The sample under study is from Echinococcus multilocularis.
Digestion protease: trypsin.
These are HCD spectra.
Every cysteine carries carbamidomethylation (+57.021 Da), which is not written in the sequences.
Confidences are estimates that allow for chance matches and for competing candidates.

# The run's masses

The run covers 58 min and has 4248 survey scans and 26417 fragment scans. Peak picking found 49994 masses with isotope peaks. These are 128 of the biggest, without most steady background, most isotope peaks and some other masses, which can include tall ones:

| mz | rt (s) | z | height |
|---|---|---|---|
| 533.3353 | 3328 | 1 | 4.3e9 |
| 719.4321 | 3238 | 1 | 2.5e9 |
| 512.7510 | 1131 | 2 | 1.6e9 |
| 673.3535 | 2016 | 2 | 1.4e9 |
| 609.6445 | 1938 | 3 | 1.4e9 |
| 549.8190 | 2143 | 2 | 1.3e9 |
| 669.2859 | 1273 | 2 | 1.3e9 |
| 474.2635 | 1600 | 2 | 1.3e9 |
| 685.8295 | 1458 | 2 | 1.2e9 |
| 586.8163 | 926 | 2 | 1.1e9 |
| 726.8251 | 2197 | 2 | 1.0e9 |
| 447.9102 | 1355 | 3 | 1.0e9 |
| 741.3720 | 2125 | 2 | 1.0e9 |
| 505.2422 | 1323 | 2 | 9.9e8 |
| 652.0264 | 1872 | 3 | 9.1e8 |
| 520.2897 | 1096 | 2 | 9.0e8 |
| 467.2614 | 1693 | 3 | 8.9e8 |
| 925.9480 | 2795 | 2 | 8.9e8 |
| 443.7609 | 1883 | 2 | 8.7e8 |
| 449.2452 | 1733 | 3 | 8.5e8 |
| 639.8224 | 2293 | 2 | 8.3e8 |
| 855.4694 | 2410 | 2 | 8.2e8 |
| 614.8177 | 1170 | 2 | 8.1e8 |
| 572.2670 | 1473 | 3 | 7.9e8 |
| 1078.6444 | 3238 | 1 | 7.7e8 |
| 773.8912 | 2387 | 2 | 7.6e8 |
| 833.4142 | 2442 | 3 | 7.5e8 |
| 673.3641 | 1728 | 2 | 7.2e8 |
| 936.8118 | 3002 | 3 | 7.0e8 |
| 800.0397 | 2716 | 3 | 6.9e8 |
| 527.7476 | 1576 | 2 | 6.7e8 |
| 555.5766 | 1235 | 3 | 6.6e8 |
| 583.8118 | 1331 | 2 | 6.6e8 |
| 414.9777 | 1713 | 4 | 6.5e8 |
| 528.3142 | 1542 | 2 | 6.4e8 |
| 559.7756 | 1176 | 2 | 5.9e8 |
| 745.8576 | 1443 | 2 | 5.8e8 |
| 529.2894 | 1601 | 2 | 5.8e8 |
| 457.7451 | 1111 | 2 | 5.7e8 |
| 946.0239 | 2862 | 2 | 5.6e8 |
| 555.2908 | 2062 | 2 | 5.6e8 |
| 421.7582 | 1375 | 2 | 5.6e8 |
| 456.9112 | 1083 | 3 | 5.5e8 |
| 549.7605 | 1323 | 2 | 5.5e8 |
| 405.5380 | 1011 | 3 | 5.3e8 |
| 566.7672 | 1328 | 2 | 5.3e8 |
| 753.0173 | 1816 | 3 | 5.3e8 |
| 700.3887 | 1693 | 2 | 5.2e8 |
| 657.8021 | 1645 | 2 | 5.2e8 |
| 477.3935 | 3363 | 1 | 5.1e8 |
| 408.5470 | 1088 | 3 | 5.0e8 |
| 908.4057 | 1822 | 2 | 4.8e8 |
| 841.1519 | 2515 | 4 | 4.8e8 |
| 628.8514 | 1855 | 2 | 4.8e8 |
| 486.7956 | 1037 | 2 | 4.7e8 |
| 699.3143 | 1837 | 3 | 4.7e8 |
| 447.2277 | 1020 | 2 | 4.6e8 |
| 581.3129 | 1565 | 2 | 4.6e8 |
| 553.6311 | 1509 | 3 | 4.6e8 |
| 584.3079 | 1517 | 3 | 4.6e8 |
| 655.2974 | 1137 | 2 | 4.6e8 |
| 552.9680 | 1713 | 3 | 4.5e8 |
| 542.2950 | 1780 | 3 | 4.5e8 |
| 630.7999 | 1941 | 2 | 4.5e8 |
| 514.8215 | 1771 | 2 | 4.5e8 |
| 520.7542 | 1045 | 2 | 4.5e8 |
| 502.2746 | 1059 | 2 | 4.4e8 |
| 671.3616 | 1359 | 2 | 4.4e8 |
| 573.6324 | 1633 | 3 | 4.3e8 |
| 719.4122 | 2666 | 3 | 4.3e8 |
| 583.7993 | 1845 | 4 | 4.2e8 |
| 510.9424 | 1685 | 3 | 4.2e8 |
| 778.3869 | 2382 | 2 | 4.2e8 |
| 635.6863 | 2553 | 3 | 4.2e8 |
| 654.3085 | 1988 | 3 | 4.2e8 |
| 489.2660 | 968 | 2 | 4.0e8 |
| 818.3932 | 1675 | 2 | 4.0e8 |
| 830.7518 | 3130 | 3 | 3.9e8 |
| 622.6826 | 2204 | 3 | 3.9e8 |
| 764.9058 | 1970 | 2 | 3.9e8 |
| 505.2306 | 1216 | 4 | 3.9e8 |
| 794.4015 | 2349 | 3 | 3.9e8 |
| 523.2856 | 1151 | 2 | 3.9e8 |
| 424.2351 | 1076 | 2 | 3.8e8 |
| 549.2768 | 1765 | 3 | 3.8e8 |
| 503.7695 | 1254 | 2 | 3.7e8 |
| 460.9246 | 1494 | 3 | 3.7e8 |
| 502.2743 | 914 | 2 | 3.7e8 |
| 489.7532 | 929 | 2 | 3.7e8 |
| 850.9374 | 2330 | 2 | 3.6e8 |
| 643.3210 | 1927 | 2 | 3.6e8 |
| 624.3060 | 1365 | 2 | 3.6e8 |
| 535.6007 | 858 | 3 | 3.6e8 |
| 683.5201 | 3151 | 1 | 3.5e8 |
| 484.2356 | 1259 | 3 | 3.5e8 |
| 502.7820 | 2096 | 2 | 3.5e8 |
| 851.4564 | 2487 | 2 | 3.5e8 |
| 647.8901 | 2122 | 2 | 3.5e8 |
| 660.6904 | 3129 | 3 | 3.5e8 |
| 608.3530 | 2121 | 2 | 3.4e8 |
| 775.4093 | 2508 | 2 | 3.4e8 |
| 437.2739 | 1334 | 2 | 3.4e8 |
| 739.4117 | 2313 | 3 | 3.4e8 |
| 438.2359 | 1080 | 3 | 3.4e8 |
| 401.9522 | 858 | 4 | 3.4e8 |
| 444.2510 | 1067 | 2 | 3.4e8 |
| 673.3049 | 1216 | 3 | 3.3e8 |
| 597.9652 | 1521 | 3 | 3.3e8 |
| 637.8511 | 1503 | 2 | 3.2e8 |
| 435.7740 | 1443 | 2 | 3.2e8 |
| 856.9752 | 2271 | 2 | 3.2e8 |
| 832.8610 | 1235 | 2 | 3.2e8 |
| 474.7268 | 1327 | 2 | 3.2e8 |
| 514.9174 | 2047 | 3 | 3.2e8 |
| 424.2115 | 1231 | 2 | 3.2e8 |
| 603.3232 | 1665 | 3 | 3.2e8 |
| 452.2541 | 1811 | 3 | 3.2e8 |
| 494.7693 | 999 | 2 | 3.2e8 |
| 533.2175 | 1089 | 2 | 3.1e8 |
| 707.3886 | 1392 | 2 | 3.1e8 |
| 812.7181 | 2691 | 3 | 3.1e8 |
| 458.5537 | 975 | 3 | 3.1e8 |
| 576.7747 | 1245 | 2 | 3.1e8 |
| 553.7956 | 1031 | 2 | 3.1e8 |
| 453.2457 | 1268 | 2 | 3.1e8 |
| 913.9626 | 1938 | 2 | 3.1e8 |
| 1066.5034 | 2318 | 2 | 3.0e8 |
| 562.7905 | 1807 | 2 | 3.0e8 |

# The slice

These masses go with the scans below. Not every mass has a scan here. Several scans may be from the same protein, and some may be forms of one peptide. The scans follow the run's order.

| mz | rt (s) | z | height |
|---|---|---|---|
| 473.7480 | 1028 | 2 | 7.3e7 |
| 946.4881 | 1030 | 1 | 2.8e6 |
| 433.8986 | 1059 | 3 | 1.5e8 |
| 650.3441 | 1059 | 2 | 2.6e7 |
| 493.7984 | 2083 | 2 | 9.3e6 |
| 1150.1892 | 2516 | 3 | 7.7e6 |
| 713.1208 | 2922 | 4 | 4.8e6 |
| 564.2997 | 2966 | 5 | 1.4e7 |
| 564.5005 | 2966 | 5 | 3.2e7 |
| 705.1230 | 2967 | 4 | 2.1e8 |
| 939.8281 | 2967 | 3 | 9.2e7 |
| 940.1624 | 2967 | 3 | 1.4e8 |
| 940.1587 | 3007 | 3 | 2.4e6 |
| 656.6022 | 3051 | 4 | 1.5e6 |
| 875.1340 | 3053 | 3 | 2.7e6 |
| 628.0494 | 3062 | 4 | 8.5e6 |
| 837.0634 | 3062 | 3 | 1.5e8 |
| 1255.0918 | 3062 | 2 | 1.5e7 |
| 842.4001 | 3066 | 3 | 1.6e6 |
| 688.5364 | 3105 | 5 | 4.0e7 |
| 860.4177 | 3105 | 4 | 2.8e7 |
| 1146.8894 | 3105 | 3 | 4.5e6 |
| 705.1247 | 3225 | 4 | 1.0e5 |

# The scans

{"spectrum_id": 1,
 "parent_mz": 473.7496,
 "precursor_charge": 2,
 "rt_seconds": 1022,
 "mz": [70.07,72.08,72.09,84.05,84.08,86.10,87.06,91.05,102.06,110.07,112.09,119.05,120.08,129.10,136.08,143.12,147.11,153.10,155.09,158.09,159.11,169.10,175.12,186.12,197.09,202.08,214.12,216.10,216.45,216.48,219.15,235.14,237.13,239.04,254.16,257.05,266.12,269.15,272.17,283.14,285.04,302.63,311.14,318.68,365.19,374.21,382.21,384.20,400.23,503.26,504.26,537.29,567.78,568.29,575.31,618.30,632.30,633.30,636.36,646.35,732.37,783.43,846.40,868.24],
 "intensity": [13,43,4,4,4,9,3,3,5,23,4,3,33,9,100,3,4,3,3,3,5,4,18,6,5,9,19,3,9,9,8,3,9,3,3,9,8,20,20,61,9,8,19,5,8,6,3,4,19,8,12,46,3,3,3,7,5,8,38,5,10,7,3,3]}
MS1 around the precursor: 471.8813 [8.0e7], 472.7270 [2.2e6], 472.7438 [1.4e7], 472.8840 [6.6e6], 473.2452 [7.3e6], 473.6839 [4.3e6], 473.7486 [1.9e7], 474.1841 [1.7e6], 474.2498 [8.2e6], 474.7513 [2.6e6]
Leading candidate: YFVHQPR
Match probability: 99%
Marked peaks: 70.07 (immonium P), 72.08 (immonium V), 84.05 (immonium Q-NH3), 110.07 (immonium H), 112.09 (immonium R-NH3), 120.08 (immonium F), 136.08 (immonium Y), 158.09 (y1-NH3), 175.12 (y1), 237.13 (int VH), 254.16 (y2-H2O), 266.12 (int HQ), 269.15 (y4^2+), 272.17 (y2), 283.14 (a2), 311.14 (b2), 318.68 (y5^2+), 365.19 (int VHQ), 382.21 (a3), 384.20 (int FVH), 400.23 (y3), 537.29 (y4), 636.36 (y5), 783.43 (y6)

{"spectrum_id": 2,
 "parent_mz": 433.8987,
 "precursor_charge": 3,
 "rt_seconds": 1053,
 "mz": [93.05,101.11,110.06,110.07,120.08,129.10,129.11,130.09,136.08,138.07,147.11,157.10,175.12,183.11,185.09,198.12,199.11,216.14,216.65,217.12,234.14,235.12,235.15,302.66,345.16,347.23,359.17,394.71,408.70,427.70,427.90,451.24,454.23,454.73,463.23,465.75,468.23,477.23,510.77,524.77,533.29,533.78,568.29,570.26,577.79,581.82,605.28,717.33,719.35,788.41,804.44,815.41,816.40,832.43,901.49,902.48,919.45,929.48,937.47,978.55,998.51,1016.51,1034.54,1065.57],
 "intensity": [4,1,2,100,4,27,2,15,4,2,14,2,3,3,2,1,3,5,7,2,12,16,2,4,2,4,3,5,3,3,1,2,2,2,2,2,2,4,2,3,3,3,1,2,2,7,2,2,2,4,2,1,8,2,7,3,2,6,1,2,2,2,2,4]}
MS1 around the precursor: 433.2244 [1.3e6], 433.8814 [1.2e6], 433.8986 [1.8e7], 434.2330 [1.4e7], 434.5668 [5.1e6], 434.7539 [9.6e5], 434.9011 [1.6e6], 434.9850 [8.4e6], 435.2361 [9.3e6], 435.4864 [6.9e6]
Leading candidate: HPSNDRFVLSK
Match probability: 99%
Marked peaks: 101.11 (immonium K), 110.07 (immonium H), 120.08 (immonium F), 129.10 (y1-H2O), 129.11 (immonium R), 130.09 (y1-NH3), 147.11 (y1), 157.10 (int PS-CO), 185.09 (int PS), 216.14 (y2-H2O), 217.12 (y2-NH3), 234.14 (y2), 235.12 (b2), 345.16 (b6-H2O^2+), 347.23 (y3), 427.70 (b7^2+), 427.90 (precursor-H2O^3+), 468.23 (b8-H2O^2+), 477.23 (b8^2+), 524.77 (b9-H2O^2+), 533.29 (y9^2+), 533.78 (b9^2+), 568.29 (b10-H2O^2+), 570.26 (int PSNDR), 581.82 (y10^2+), 717.33 (int PSNDRF), 978.55 (y8), 1065.57 (y9)

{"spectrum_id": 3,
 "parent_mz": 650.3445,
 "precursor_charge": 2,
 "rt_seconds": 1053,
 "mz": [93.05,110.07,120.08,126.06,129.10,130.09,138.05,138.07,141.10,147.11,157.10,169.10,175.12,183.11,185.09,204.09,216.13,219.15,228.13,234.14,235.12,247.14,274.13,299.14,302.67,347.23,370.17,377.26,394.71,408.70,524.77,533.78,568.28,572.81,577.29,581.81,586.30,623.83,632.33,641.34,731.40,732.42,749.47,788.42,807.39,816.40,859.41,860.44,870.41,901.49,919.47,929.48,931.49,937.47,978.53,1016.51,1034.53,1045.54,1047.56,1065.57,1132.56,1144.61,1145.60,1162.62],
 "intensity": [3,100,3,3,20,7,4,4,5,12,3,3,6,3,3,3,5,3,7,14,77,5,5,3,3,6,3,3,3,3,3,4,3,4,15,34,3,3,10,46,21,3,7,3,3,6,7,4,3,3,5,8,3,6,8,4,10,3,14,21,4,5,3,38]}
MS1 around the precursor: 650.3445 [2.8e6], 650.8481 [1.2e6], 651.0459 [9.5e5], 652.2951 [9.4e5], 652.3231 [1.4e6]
The same neutral mass as scan 2, at another charge and at about the same time. Shared peaks include that scan's b2, b9^2+, y1, y2, y3, y8, y9 and y10^2+.
Leading candidate: HPSNDRFVLSK
Match probability: 99%
Marked peaks: 110.07 (immonium H), 120.08 (immonium F), 129.10 (y1-H2O), 130.09 (y1-NH3), 147.11 (y1), 157.10 (int PS-CO), 185.09 (int PS), 216.13 (y2-H2O), 219.15 (int FV-CO), 234.14 (y2), 235.12 (b2), 247.14 (int FV), 299.14 (int PSN), 347.23 (y3), 524.77 (b9-H2O^2+), 533.78 (b9^2+), 568.28 (b10-H2O^2+), 572.81 (y10-H2O^2+), 577.29 (b10^2+), 581.81 (y10^2+), 641.34 (precursor-H2O^2+), 749.47 (y6), 978.53 (y8), 1047.56 (y9-H2O), 1065.57 (y9), 1144.61 (y10-H2O), 1145.60 (y10-NH3), 1162.62 (y10)

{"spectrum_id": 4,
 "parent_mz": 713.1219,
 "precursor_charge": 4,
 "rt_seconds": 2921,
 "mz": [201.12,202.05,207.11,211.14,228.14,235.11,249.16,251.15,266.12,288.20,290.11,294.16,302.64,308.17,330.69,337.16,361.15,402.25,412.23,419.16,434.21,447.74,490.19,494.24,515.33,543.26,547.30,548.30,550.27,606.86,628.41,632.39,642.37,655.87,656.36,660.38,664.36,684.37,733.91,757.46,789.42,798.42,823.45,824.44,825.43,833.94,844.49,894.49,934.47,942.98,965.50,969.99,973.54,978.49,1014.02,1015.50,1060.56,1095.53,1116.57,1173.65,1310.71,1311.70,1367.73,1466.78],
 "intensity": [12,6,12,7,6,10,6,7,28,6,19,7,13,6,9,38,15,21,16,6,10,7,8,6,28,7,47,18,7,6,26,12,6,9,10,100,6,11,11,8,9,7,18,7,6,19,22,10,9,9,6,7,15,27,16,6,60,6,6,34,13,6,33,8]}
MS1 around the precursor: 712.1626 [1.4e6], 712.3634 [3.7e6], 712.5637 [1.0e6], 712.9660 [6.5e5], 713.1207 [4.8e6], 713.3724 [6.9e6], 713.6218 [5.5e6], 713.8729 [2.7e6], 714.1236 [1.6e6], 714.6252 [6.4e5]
Leading candidate: GHAAPILYAAW[Dioxidation]AEVGHLSESELLNLR
Match probability: 90%
Marked peaks: 201.12 (int LS), 207.11 (int YA-CO), 211.14 (int PI), 228.14 (int LN), 235.11 (int YA), 251.15 (int HL), 266.12 (b3), 288.20 (y2), 290.11 (int AW[Dioxidation]), 294.16 (int VGH), 308.17 (int GHL), 330.69 (b7^2+), 337.16 (b4), 361.15 (int AAW[Dioxidation]), 402.25 (y3), 412.23 (b8^2+), 419.16 (int W[Dioxidation]AE), 434.21 (b5), 447.74 (b9^2+), 490.19 (int AW[Dioxidation]AE), 515.33 (y4), 547.30 (b6), 628.41 (y5), 632.39 (a7), 642.37 (b7-H2O), 655.87 (y11^2+), 660.38 (b7), 684.37 (y12^2+), 733.91 (y13^2+), 757.46 (y6), 789.42 (y14-H2O^2+), 798.42 (y14^2+), 823.45 (b8), 825.43 (y15-NH3^2+), 833.94 (y15^2+), 844.49 (y7), 894.49 (b9), 934.47 (y16-NH3^2+), 942.98 (y16^2+), 965.50 (b10), 969.99 (y17-NH3^2+), 973.54 (y8), 978.49 (y17^2+), 1014.02 (y18^2+), 1060.56 (y9), 1095.53 (y19^2+), 1173.65 (y10), 1310.71 (y11), 1367.73 (y12), 1466.78 (y13)

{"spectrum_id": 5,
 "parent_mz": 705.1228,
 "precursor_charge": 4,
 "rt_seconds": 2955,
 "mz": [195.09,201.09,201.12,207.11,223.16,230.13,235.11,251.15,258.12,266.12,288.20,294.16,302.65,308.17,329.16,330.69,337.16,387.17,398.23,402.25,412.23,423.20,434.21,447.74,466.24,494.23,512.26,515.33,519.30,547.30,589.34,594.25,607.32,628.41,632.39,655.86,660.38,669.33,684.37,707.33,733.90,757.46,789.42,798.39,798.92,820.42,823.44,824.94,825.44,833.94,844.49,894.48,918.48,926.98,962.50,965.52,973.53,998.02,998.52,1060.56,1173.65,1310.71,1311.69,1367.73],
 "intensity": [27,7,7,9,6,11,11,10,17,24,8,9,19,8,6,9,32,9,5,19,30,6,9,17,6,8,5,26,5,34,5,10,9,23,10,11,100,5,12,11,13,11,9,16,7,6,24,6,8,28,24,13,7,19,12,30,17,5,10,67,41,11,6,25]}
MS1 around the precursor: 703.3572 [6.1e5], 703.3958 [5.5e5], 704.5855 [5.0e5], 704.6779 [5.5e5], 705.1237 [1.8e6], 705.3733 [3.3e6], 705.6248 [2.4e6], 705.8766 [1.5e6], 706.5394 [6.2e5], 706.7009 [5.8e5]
Against scan 4, the neutral mass is about 32.00 Da lighter. Shared peaks include scan 4's y9, y10, y11, y11^2+, y12, y12^2+, y13^2+ and y15^2+. Shifted by that mass, divided by the ion's charge: scan 4's y16^2+ to 926.98, y17^2+ to 962.50, y18^2+ to 998.02.
Leading candidate: GHAAPILYAAWAEVGHLSESELLNLR
Match probability: 99%
Marked peaks: 195.09 (b2), 201.09 (int AE), 201.12 (int LS), 207.11 (int YA-CO), 223.16 (int HL-CO), 230.13 (int AW-CO), 235.11 (int YA), 251.15 (int HL), 258.12 (int AW), 266.12 (b3), 288.20 (y2), 294.16 (int VGH), 308.17 (int GHL), 329.16 (int AAW), 330.69 (b7^2+), 337.16 (b4), 387.17 (int WAE), 402.25 (y3), 412.23 (b8^2+), 423.20 (int EVGH), 434.21 (b5), 447.74 (b9^2+), 515.33 (y4), 519.30 (a6), 547.30 (b6), 628.41 (y5), 632.39 (a7), 655.86 (y11^2+), 660.38 (b7), 684.37 (y12^2+), 733.90 (y13^2+), 757.46 (y6), 789.42 (y14-H2O^2+), 823.44 (b8), 824.94 (y15-H2O^2+), 825.44 (y15-H2O^2+ isotope), 833.94 (y15^2+), 844.49 (y7), 894.48 (b9), 918.48 (y16-NH3^2+), 926.98 (y16^2+), 962.50 (y17^2+), 965.52 (b10), 973.53 (y8), 998.02 (y18^2+), 998.52 (y18^2+ isotope), 1060.56 (y9), 1173.65 (y10), 1310.71 (y11), 1367.73 (y12)

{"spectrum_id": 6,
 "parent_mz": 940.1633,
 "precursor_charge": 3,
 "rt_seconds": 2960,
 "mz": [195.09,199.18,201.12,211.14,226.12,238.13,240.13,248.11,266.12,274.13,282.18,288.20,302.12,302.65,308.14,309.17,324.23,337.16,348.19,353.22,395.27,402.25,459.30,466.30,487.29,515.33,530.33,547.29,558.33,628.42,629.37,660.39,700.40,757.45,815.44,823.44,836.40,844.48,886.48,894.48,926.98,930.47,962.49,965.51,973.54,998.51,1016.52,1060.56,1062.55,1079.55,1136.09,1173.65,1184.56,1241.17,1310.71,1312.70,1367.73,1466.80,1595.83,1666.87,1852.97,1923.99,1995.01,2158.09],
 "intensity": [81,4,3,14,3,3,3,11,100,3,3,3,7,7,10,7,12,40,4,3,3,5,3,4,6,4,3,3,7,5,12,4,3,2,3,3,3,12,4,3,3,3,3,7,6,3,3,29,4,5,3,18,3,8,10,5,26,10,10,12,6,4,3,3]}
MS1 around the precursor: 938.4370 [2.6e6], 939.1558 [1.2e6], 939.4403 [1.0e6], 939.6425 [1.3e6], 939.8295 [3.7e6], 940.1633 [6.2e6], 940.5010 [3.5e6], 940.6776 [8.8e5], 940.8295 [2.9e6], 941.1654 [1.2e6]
Leading candidate: GHAAPILYAAWAEVGHLSESELLNLR with an M+1 precursor
Match probability: 99%
Marked peaks: 195.09 (b2), 201.12 (int LS), 211.14 (int PI), 238.13 (a3), 240.13 (int AAP), 248.11 (b3-H2O), 266.12 (b3), 282.18 (int API), 288.20 (y2), 309.17 (a4), 324.23 (int PIL), 337.16 (b4), 348.19 (int LYA), 353.22 (int AAPI), 395.27 (int APIL), 402.25 (y3), 487.29 (int PILY), 515.33 (y4), 547.29 (b6), 558.33 (int PILYA), 628.42 (y5), 629.37 (int PILYAA), 660.39 (b7), 757.45 (y6), 823.44 (b8), 844.48 (y7), 894.48 (b9), 926.98 (y16^2+), 962.49 (y17^2+), 965.51 (b10), 973.54 (y8), 1060.56 (y9), 1079.55 (y19^2+), 1136.09 (y20^2+), 1173.65 (y10), 1241.17 (y22^2+), 1310.71 (y11), 1367.73 (y12), 1466.80 (y13), 1595.83 (y14), 1666.87 (y15), 1852.97 (y16), 1923.99 (y17), 1995.01 (y18), 2158.09 (y19)

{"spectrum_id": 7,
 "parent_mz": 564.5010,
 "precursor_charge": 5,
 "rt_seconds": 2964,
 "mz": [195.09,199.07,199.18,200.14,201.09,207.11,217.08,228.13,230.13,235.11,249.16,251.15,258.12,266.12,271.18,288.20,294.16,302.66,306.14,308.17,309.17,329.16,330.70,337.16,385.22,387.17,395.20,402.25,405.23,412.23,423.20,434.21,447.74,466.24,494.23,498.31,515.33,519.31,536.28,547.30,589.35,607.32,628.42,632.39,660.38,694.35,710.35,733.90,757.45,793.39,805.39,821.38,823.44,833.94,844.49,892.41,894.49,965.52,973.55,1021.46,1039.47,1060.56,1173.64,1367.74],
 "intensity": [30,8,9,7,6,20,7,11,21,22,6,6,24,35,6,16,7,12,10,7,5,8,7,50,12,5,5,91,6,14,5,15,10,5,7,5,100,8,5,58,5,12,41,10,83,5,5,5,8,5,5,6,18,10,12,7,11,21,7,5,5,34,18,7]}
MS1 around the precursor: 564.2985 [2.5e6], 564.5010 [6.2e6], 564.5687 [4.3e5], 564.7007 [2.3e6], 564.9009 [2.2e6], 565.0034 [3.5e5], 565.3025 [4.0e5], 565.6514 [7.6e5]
Leading candidate: GHAAPILYAAWAEVGHLSESELLNLR with an M+1 precursor
Match probability: 99%
Marked peaks: 195.09 (b2), 199.07 (int SE-H2O), 200.14 (int LN-CO), 201.09 (int AE), 207.11 (int YA-CO), 217.08 (int SE), 228.13 (int LN), 230.13 (int AW-CO), 235.11 (int YA), 251.15 (int HL), 258.12 (int AW), 266.12 (b3), 271.18 (y2-NH3), 288.20 (y2), 294.16 (int VGH), 306.14 (int YAA), 308.17 (int GHL), 309.17 (a4), 329.16 (int AAW), 330.70 (b7^2+), 337.16 (b4), 385.22 (y3-NH3), 387.17 (int WAE), 395.20 (int GHLS), 402.25 (y3), 412.23 (b8^2+), 423.20 (int EVGH), 434.21 (b5), 447.74 (b9^2+), 498.31 (y4-NH3), 515.33 (y4), 519.31 (a6), 547.30 (b6), 628.42 (y5), 632.39 (a7), 660.38 (b7), 733.90 (y13^2+), 757.45 (y6), 823.44 (b8), 833.94 (y15^2+), 844.49 (y7), 894.49 (b9), 965.52 (b10), 1060.56 (y9), 1173.64 (y10), 1367.74 (y12)

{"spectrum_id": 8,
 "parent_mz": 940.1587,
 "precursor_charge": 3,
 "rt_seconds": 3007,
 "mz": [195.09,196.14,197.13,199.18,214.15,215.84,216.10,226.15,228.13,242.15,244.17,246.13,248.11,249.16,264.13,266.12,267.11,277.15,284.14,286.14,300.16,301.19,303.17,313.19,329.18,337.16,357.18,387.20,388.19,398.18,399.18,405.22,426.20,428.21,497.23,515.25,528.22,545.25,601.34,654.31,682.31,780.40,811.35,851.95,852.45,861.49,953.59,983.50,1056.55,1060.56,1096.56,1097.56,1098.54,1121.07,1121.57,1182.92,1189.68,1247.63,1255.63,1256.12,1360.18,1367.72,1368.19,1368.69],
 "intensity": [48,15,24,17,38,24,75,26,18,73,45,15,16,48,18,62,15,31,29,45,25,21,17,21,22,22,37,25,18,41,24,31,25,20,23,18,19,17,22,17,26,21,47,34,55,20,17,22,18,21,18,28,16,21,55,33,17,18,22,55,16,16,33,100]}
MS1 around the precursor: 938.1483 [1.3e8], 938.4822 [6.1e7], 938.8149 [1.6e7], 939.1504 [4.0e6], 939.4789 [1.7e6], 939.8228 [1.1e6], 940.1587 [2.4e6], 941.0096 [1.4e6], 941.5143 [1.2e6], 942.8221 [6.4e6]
Leading candidate: GHAAPILYAAWAEVGHLSESELLNLR with an M+1 precursor
Match probability: 60%
Other contenders: VPIKPQDEVDIQGAREVLEM[Oxidation]RSHR (prob. 10%)
Marked peaks under the best match: 195.09 (b2), 248.11 (b3-H2O), 266.12 (b3), 337.16 (b4), 1060.56 (y9), 1367.72 (y12)

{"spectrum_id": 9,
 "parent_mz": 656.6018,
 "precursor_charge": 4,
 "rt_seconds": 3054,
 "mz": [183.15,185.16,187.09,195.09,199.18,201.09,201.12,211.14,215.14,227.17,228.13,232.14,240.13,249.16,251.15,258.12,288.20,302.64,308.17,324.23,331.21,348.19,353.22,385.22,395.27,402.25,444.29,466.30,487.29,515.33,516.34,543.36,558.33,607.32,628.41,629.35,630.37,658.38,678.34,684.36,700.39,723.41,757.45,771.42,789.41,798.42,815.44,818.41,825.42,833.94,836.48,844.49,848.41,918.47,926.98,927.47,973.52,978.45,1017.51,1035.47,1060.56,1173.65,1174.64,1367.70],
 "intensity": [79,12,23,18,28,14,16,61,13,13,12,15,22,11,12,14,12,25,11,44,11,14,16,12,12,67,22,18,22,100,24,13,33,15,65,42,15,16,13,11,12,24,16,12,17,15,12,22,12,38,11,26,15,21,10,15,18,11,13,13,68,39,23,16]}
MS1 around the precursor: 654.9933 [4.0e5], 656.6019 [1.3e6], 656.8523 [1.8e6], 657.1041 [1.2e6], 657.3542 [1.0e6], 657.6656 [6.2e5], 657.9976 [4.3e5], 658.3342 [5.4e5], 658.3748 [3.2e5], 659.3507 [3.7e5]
Relative to scan 5, the neutral mass is about 194.08 Da lighter. The peaks in common include that scan's y6, y7, y8, y9, y10, y12^2+, y15^2+ and y16^2+. Moved by the same mass: scan 5's b5 to 240.13 (b3 here), b6 to 353.22 (b4 here), b7 to 466.30 (b5 here).
Leading candidate: AAPILYAAWAEVGHLSESELLNLR
Match probability: 99%
Marked peaks: 183.15 (int PI-CO), 195.09 (int GH), 199.18 (int IL-CO), 201.09 (int AE), 201.12 (int LS), 211.14 (int PI), 227.17 (int IL), 228.13 (int LN), 240.13 (b3), 251.15 (int HL), 258.12 (int AW), 288.20 (y2), 308.17 (int GHL), 324.23 (int PIL), 348.19 (int LYA), 353.22 (b4), 385.22 (y3-NH3), 395.27 (int APIL), 402.25 (y3), 466.30 (b5), 487.29 (int PILY), 515.33 (y4), 558.33 (int PILYA), 628.41 (y5), 684.36 (y12^2+), 757.45 (y6), 789.41 (y14-H2O^2+), 798.42 (y14^2+), 825.42 (y15-NH3^2+), 833.94 (y15^2+), 844.49 (y7), 918.47 (y16-NH3^2+), 926.98 (y16^2+), 973.52 (y8), 1060.56 (y9), 1173.65 (y10)

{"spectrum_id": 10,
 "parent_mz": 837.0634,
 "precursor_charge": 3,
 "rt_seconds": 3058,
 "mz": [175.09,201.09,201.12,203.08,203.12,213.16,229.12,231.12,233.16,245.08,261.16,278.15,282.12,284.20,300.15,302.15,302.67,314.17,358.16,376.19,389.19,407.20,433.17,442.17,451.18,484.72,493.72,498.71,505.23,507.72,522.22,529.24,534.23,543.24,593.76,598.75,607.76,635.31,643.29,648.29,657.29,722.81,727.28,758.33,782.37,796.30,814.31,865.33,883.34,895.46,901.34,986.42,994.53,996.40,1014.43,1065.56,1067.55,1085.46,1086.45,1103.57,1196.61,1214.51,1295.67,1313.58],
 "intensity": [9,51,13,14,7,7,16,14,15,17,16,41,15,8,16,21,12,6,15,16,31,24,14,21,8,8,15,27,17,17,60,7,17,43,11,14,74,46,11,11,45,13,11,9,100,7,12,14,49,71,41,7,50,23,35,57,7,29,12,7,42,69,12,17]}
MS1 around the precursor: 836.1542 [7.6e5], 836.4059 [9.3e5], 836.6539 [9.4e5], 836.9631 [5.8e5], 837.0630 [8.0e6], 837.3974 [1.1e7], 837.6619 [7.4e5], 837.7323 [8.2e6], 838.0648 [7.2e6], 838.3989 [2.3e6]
Leading candidate: SGHPTSCSSIAEVMAVLFLDEMK
Match probability: 99%
Marked peaks: 175.09 (int MA-CO), 201.09 (int AE), 201.12 (int SI), 203.08 (int MA), 203.12 (int VM-CO), 213.16 (int VL), 229.12 (int EV), 231.12 (int VM), 233.16 (int LF-CO), 245.08 (int DE), 261.16 (int LF), 278.15 (y2), 282.12 (b3), 284.20 (int AVL), 300.15 (int AEV), 302.15 (int VMA), 314.17 (int IAE), 358.16 (int LDE), 376.19 (int FLD), 389.19 (y3-H2O), 407.20 (y3), 442.17 (b9-H2O^2+), 451.18 (b9^2+), 498.71 (b10-H2O^2+), 505.23 (int FLDE), 507.72 (b10^2+), 522.22 (y4), 534.23 (b11-H2O^2+), 543.24 (b11^2+), 598.75 (b12-H2O^2+), 607.76 (b12^2+), 635.31 (y5), 648.29 (b13-H2O^2+), 657.29 (b13^2+), 722.81 (b14^2+), 727.28 (b7), 758.33 (b15^2+), 782.37 (y6), 796.30 (b8-H2O), 814.31 (b8), 883.34 (b9-H2O), 895.46 (y7), 901.34 (b9), 994.53 (y8), 1014.43 (b10), 1065.56 (y9), 1085.46 (b11), 1196.61 (y10), 1214.51 (b12), 1295.67 (y11), 1313.58 (b13)

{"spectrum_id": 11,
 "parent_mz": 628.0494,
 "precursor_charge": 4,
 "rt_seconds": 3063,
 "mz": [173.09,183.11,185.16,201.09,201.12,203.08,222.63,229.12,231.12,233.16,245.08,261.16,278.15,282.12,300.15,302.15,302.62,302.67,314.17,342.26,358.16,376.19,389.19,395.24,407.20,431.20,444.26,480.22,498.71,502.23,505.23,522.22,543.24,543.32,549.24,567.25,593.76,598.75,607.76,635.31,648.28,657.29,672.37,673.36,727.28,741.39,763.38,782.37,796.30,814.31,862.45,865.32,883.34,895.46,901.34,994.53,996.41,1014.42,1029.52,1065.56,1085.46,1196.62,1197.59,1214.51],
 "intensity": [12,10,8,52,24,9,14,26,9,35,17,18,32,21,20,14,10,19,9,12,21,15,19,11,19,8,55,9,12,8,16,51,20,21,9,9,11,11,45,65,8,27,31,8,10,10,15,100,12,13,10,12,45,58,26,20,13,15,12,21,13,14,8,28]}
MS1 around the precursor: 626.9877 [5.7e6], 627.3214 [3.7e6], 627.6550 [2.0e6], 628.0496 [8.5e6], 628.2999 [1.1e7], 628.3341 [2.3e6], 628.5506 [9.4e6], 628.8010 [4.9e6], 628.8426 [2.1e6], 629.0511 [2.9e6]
The same neutral mass as scan 10, at another charge and at about the same time. The peaks in common include that scan's y2, y3, y4, y5, y6, y7, y8 and y9.
Leading candidate: SGHPTSCSSIAEVMAVLFLDEMK
Match probability: 99%
Marked peaks: 173.09 (int AE-CO), 183.11 (int SI-H2O), 201.09 (int AE), 201.12 (int SI), 203.08 (int MA), 229.12 (int EV), 231.12 (int VM), 233.16 (int LF-CO), 245.08 (int DE), 261.16 (int LF), 278.15 (y2), 282.12 (b3), 300.15 (int AEV), 302.15 (int VMA), 314.17 (int IAE), 358.16 (int LDE), 376.19 (int FLD), 389.19 (y3-H2O), 407.20 (y3), 431.20 (int AEVM), 480.22 (b5), 498.71 (b10-H2O^2+), 505.23 (int FLDE), 522.22 (y4), 543.24 (b11^2+), 549.24 (b6-H2O), 567.25 (b6), 598.75 (b12-H2O^2+), 607.76 (b12^2+), 635.31 (y5), 648.28 (b13-H2O^2+), 657.29 (b13^2+), 727.28 (b7), 782.37 (y6), 796.30 (b8-H2O), 814.31 (b8), 883.34 (b9-H2O), 895.46 (y7), 901.34 (b9), 994.53 (y8), 996.41 (b10-H2O), 1014.42 (b10), 1065.56 (y9), 1085.46 (b11), 1214.51 (b12)

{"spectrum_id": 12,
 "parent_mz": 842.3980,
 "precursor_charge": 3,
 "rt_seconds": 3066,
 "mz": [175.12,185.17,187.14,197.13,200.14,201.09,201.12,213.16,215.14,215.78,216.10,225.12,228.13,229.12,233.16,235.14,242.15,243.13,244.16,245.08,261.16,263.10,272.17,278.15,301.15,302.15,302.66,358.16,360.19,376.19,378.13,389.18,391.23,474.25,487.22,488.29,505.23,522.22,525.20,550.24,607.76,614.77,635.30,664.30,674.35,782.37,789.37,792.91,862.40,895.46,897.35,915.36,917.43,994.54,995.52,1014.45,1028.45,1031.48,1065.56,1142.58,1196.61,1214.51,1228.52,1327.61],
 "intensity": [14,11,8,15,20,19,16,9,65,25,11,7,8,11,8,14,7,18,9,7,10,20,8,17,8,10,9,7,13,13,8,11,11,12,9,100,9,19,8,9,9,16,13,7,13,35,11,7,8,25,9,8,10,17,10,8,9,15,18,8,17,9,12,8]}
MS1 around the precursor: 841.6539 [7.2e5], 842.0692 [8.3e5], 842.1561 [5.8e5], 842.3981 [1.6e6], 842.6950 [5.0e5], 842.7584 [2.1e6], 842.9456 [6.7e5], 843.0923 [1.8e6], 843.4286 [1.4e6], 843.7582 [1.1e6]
Relative to scan 11, the neutral mass is about 16.00 Da heavier. Recurring here: scan 11's b12^2+, y2, y4, y5, y6, y7, y8 and y9.
Leading candidate: SGHPTSCSSIAEVM[Oxidation]AVLFLDEMK
Match probability: 90%
Marked peaks: 278.15 (y2), 389.18 (y3-H2O), 522.22 (y4), 607.76 (b12^2+), 635.30 (y5), 782.37 (y6), 895.46 (y7), 994.54 (y8), 1065.56 (y9), 1214.51 (b12)

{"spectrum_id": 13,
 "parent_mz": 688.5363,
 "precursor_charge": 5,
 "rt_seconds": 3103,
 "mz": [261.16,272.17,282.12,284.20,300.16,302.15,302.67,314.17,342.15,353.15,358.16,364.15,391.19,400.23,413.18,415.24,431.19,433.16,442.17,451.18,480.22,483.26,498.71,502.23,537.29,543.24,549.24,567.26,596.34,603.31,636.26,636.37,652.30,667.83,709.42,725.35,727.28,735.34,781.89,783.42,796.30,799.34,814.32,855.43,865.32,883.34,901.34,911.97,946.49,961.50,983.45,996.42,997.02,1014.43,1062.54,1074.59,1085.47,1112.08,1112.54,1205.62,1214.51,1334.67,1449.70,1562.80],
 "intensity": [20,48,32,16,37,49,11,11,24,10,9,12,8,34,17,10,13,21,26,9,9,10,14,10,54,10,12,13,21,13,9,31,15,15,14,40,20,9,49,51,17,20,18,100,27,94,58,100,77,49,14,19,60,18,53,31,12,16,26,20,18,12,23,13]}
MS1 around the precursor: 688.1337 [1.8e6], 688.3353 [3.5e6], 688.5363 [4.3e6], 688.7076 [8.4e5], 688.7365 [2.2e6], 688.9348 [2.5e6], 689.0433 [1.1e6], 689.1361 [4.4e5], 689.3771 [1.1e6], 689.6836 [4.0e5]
Leading candidate: SGHPTSCSSIAEVMAVLFLDEMKYFVHQPR with an M+2 precursor
Match probability: 99%
Marked peaks: 261.16 (int LF), 272.17 (y2), 282.12 (b3), 284.20 (int AVL), 300.16 (int AEV), 302.15 (int VMA), 314.17 (int IAE), 358.16 (int LDE), 364.15 (b7^2+), 400.23 (y3), 415.24 (int MAVL), 431.19 (int AEVM), 442.17 (b9-H2O^2+), 451.18 (b9^2+), 480.22 (b5), 498.71 (b10-H2O^2+), 537.29 (y4), 543.24 (b11^2+), 549.24 (b6-H2O), 567.26 (b6), 603.31 (y9^2+), 636.37 (y5), 667.83 (y10^2+), 725.35 (y11^2+), 727.28 (b7), 781.89 (y12^2+), 783.42 (y6), 796.30 (b8-H2O), 814.32 (b8), 855.43 (y13^2+), 883.34 (b9-H2O), 901.34 (b9), 911.97 (y14^2+), 946.49 (y7), 961.50 (y15^2+), 996.42 (b10-H2O), 997.02 (y16^2+), 1014.43 (b10), 1062.54 (y17^2+), 1074.59 (y8), 1085.47 (b11), 1112.08 (y18^2+), 1205.62 (y9), 1214.51 (b12), 1334.67 (y10), 1449.70 (y11), 1562.80 (y12)

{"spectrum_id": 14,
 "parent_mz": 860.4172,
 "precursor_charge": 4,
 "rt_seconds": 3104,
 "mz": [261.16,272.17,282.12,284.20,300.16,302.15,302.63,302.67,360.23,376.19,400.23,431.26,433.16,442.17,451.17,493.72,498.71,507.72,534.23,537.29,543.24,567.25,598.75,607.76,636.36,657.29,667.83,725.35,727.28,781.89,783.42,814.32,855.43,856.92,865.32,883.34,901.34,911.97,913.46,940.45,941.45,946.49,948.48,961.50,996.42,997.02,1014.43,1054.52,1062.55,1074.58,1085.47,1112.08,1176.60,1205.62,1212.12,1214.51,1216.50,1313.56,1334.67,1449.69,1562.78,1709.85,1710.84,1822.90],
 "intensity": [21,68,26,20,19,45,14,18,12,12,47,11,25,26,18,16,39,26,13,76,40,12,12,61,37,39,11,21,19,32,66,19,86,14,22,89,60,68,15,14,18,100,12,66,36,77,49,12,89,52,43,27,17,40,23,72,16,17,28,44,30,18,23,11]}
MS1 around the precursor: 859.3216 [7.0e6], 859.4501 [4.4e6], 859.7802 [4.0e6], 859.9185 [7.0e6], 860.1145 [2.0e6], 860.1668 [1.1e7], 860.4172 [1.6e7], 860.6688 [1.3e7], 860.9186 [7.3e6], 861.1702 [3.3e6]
Leading candidate: SGHPTSCSSIAEVMAVLFLDEMKYFVHQPR with an M+2 precursor
Match probability: 99%
Marked peaks: 261.16 (int LF), 272.17 (y2), 282.12 (b3), 284.20 (int AVL), 300.16 (int AEV), 302.15 (int VMA), 360.23 (int VLF), 376.19 (int FLD), 400.23 (y3), 431.26 (int AVLF), 442.17 (b9-H2O^2+), 451.17 (b9^2+), 498.71 (b10-H2O^2+), 507.72 (b10^2+), 534.23 (b11-H2O^2+), 537.29 (y4), 543.24 (b11^2+), 567.25 (b6), 598.75 (b12-H2O^2+), 607.76 (b12^2+), 636.36 (y5), 657.29 (b13^2+), 667.83 (y10^2+), 725.35 (y11^2+), 727.28 (b7), 781.89 (y12^2+), 783.42 (y6), 814.32 (b8), 855.43 (y13^2+), 883.34 (b9-H2O), 901.34 (b9), 911.97 (y14^2+), 946.49 (y7), 961.50 (y15^2+), 996.42 (b10-H2O), 997.02 (y16^2+), 1014.43 (b10), 1062.55 (y17^2+), 1074.58 (y8), 1085.47 (b11), 1112.08 (y18^2+), 1176.60 (y19^2+), 1205.62 (y9), 1212.12 (y20^2+), 1214.51 (b12), 1334.67 (y10), 1449.69 (y11), 1562.78 (y12), 1709.85 (y13), 1710.84 (y13 isotope)

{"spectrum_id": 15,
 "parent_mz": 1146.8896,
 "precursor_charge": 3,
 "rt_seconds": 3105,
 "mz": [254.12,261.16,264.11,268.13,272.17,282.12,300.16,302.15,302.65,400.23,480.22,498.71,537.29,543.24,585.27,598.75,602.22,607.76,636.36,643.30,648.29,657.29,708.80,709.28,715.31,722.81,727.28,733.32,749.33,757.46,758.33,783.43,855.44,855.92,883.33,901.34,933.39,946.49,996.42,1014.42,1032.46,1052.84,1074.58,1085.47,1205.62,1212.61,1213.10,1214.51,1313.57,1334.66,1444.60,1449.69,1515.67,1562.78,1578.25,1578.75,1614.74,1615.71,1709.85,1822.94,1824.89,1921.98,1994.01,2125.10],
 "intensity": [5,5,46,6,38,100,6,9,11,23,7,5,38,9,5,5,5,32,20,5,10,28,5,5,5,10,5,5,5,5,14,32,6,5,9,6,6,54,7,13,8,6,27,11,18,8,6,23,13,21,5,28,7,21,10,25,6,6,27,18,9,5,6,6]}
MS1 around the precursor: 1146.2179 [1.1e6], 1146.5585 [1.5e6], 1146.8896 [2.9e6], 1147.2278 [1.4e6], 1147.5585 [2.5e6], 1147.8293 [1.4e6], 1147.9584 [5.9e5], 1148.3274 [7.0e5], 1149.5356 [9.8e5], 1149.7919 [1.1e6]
Leading candidate: SGHPTSCSSIAEVMAVLFLDEMKYFVHQPR with an M+2 precursor
Match probability: 99%
Marked peaks: 254.12 (a3), 261.16 (int LF), 264.11 (b3-H2O), 272.17 (y2), 282.12 (b3), 300.16 (int AEV), 302.15 (int VMA), 400.23 (y3), 480.22 (b5), 498.71 (b10-H2O^2+), 537.29 (y4), 543.24 (b11^2+), 598.75 (b12-H2O^2+), 607.76 (b12^2+), 636.36 (y5), 648.29 (b13-H2O^2+), 657.29 (b13^2+), 709.28 (b7-H2O), 722.81 (b14^2+), 727.28 (b7), 749.33 (b15-H2O^2+), 758.33 (b15^2+), 783.43 (y6), 883.33 (b9-H2O), 901.34 (b9), 946.49 (y7), 996.42 (b10-H2O), 1014.42 (b10), 1074.58 (y8), 1085.47 (b11), 1205.62 (y9), 1214.51 (b12), 1313.57 (b13), 1334.66 (y10), 1444.60 (b14), 1449.69 (y11), 1515.67 (b15), 1562.78 (y12), 1578.25 (y27^2+), 1578.75 (y27^2+ isotope), 1614.74 (b16), 1709.85 (y13), 1822.94 (y14), 1921.98 (y15)

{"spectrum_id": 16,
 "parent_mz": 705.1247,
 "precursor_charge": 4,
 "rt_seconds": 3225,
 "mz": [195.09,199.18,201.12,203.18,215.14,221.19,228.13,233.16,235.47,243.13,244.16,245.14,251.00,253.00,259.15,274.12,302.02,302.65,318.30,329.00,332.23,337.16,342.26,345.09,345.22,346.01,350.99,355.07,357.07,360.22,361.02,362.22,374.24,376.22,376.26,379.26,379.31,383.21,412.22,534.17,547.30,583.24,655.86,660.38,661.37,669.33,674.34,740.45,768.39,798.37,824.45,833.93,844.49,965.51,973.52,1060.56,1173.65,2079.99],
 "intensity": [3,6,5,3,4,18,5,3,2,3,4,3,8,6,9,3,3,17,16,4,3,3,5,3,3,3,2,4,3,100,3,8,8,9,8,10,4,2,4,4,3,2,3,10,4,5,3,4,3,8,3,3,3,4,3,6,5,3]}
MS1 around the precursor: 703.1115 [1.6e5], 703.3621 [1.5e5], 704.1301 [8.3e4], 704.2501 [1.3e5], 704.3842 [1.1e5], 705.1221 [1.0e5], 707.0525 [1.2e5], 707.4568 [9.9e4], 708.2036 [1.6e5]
Same precursor as scan 5, but 4 min later. Shared peaks include that scan's b8^2+, b10, y7, y8, y9, y10, y11^2+ and y15^2+.
Leading candidate: GHAAPILYAAWAEVGHLSESELLNLR
Match probability: 90%
Marked peaks: 195.09 (b2), 337.16 (b4), 412.22 (b8^2+), 547.30 (b6), 655.86 (y11^2+), 660.38 (b7), 768.39 (b22^3+), 833.93 (y15^2+), 844.49 (y7), 965.51 (b10), 973.52 (y8), 1060.56 (y9), 1173.65 (y10)

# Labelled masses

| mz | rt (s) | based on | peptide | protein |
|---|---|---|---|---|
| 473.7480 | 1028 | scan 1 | YFVHQPR | transketolase (A0A077RCQ5) |
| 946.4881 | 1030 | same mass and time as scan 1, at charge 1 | YFVHQPR | transketolase (A0A077RCQ5) |
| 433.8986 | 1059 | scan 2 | HPSNDRFVLSK | transketolase (A0A077RCQ5) |
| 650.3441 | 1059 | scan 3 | HPSNDRFVLSK | transketolase (A0A077RCQ5) |
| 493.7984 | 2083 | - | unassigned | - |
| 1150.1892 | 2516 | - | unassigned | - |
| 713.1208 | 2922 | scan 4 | GHAAPILYAAW[Dioxidation]AEVGHLSESELLNLR | transketolase (A0A077RCQ5) |
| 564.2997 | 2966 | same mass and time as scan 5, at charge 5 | GHAAPILYAAWAEVGHLSESELLNLR | transketolase (A0A077RCQ5) |
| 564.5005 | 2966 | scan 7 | GHAAPILYAAWAEVGHLSESELLNLR with an M+1 precursor | transketolase (A0A077RCQ5) |
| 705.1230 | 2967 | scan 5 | GHAAPILYAAWAEVGHLSESELLNLR | transketolase (A0A077RCQ5) |
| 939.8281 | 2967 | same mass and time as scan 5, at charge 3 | GHAAPILYAAWAEVGHLSESELLNLR | transketolase (A0A077RCQ5) |
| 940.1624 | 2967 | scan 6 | GHAAPILYAAWAEVGHLSESELLNLR with an M+1 precursor | transketolase (A0A077RCQ5) |
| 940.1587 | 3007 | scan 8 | GHAAPILYAAWAEVGHLSESELLNLR with an M+1 precursor (uncertain) | transketolase (A0A077RCQ5), if the peptide is right |
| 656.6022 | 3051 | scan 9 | AAPILYAAWAEVGHLSESELLNLR | transketolase (A0A077RCQ5) |
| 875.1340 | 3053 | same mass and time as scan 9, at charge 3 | AAPILYAAWAEVGHLSESELLNLR | transketolase (A0A077RCQ5) |
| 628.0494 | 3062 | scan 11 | SGHPTSCSSIAEVMAVLFLDEMK | transketolase (A0A077RCQ5) |
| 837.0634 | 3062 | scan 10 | SGHPTSCSSIAEVMAVLFLDEMK | transketolase (A0A077RCQ5) |
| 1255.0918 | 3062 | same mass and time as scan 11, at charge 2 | SGHPTSCSSIAEVMAVLFLDEMK | transketolase (A0A077RCQ5) |
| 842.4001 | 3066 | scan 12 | SGHPTSCSSIAEVM[Oxidation]AVLFLDEMK | transketolase (A0A077RCQ5) |
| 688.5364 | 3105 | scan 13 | SGHPTSCSSIAEVMAVLFLDEMKYFVHQPR with an M+2 precursor | transketolase (A0A077RCQ5) |
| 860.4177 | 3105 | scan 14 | SGHPTSCSSIAEVMAVLFLDEMKYFVHQPR with an M+2 precursor | transketolase (A0A077RCQ5) |
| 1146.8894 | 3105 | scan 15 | SGHPTSCSSIAEVMAVLFLDEMKYFVHQPR with an M+2 precursor | transketolase (A0A077RCQ5) |
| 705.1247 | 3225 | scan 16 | GHAAPILYAAWAEVGHLSESELLNLR | transketolase (A0A077RCQ5) |

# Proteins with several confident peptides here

- Scans 1, 2, 3, 4, 5, 6, 7, 9, 10, 11, 12, 13, 14, 15 and 16: 6 peptides of transketolase (EmuJ_000103100, A0A077RCQ5). These scans cover residues 28-94 of its 625 residues. Scan 8 may belong here too.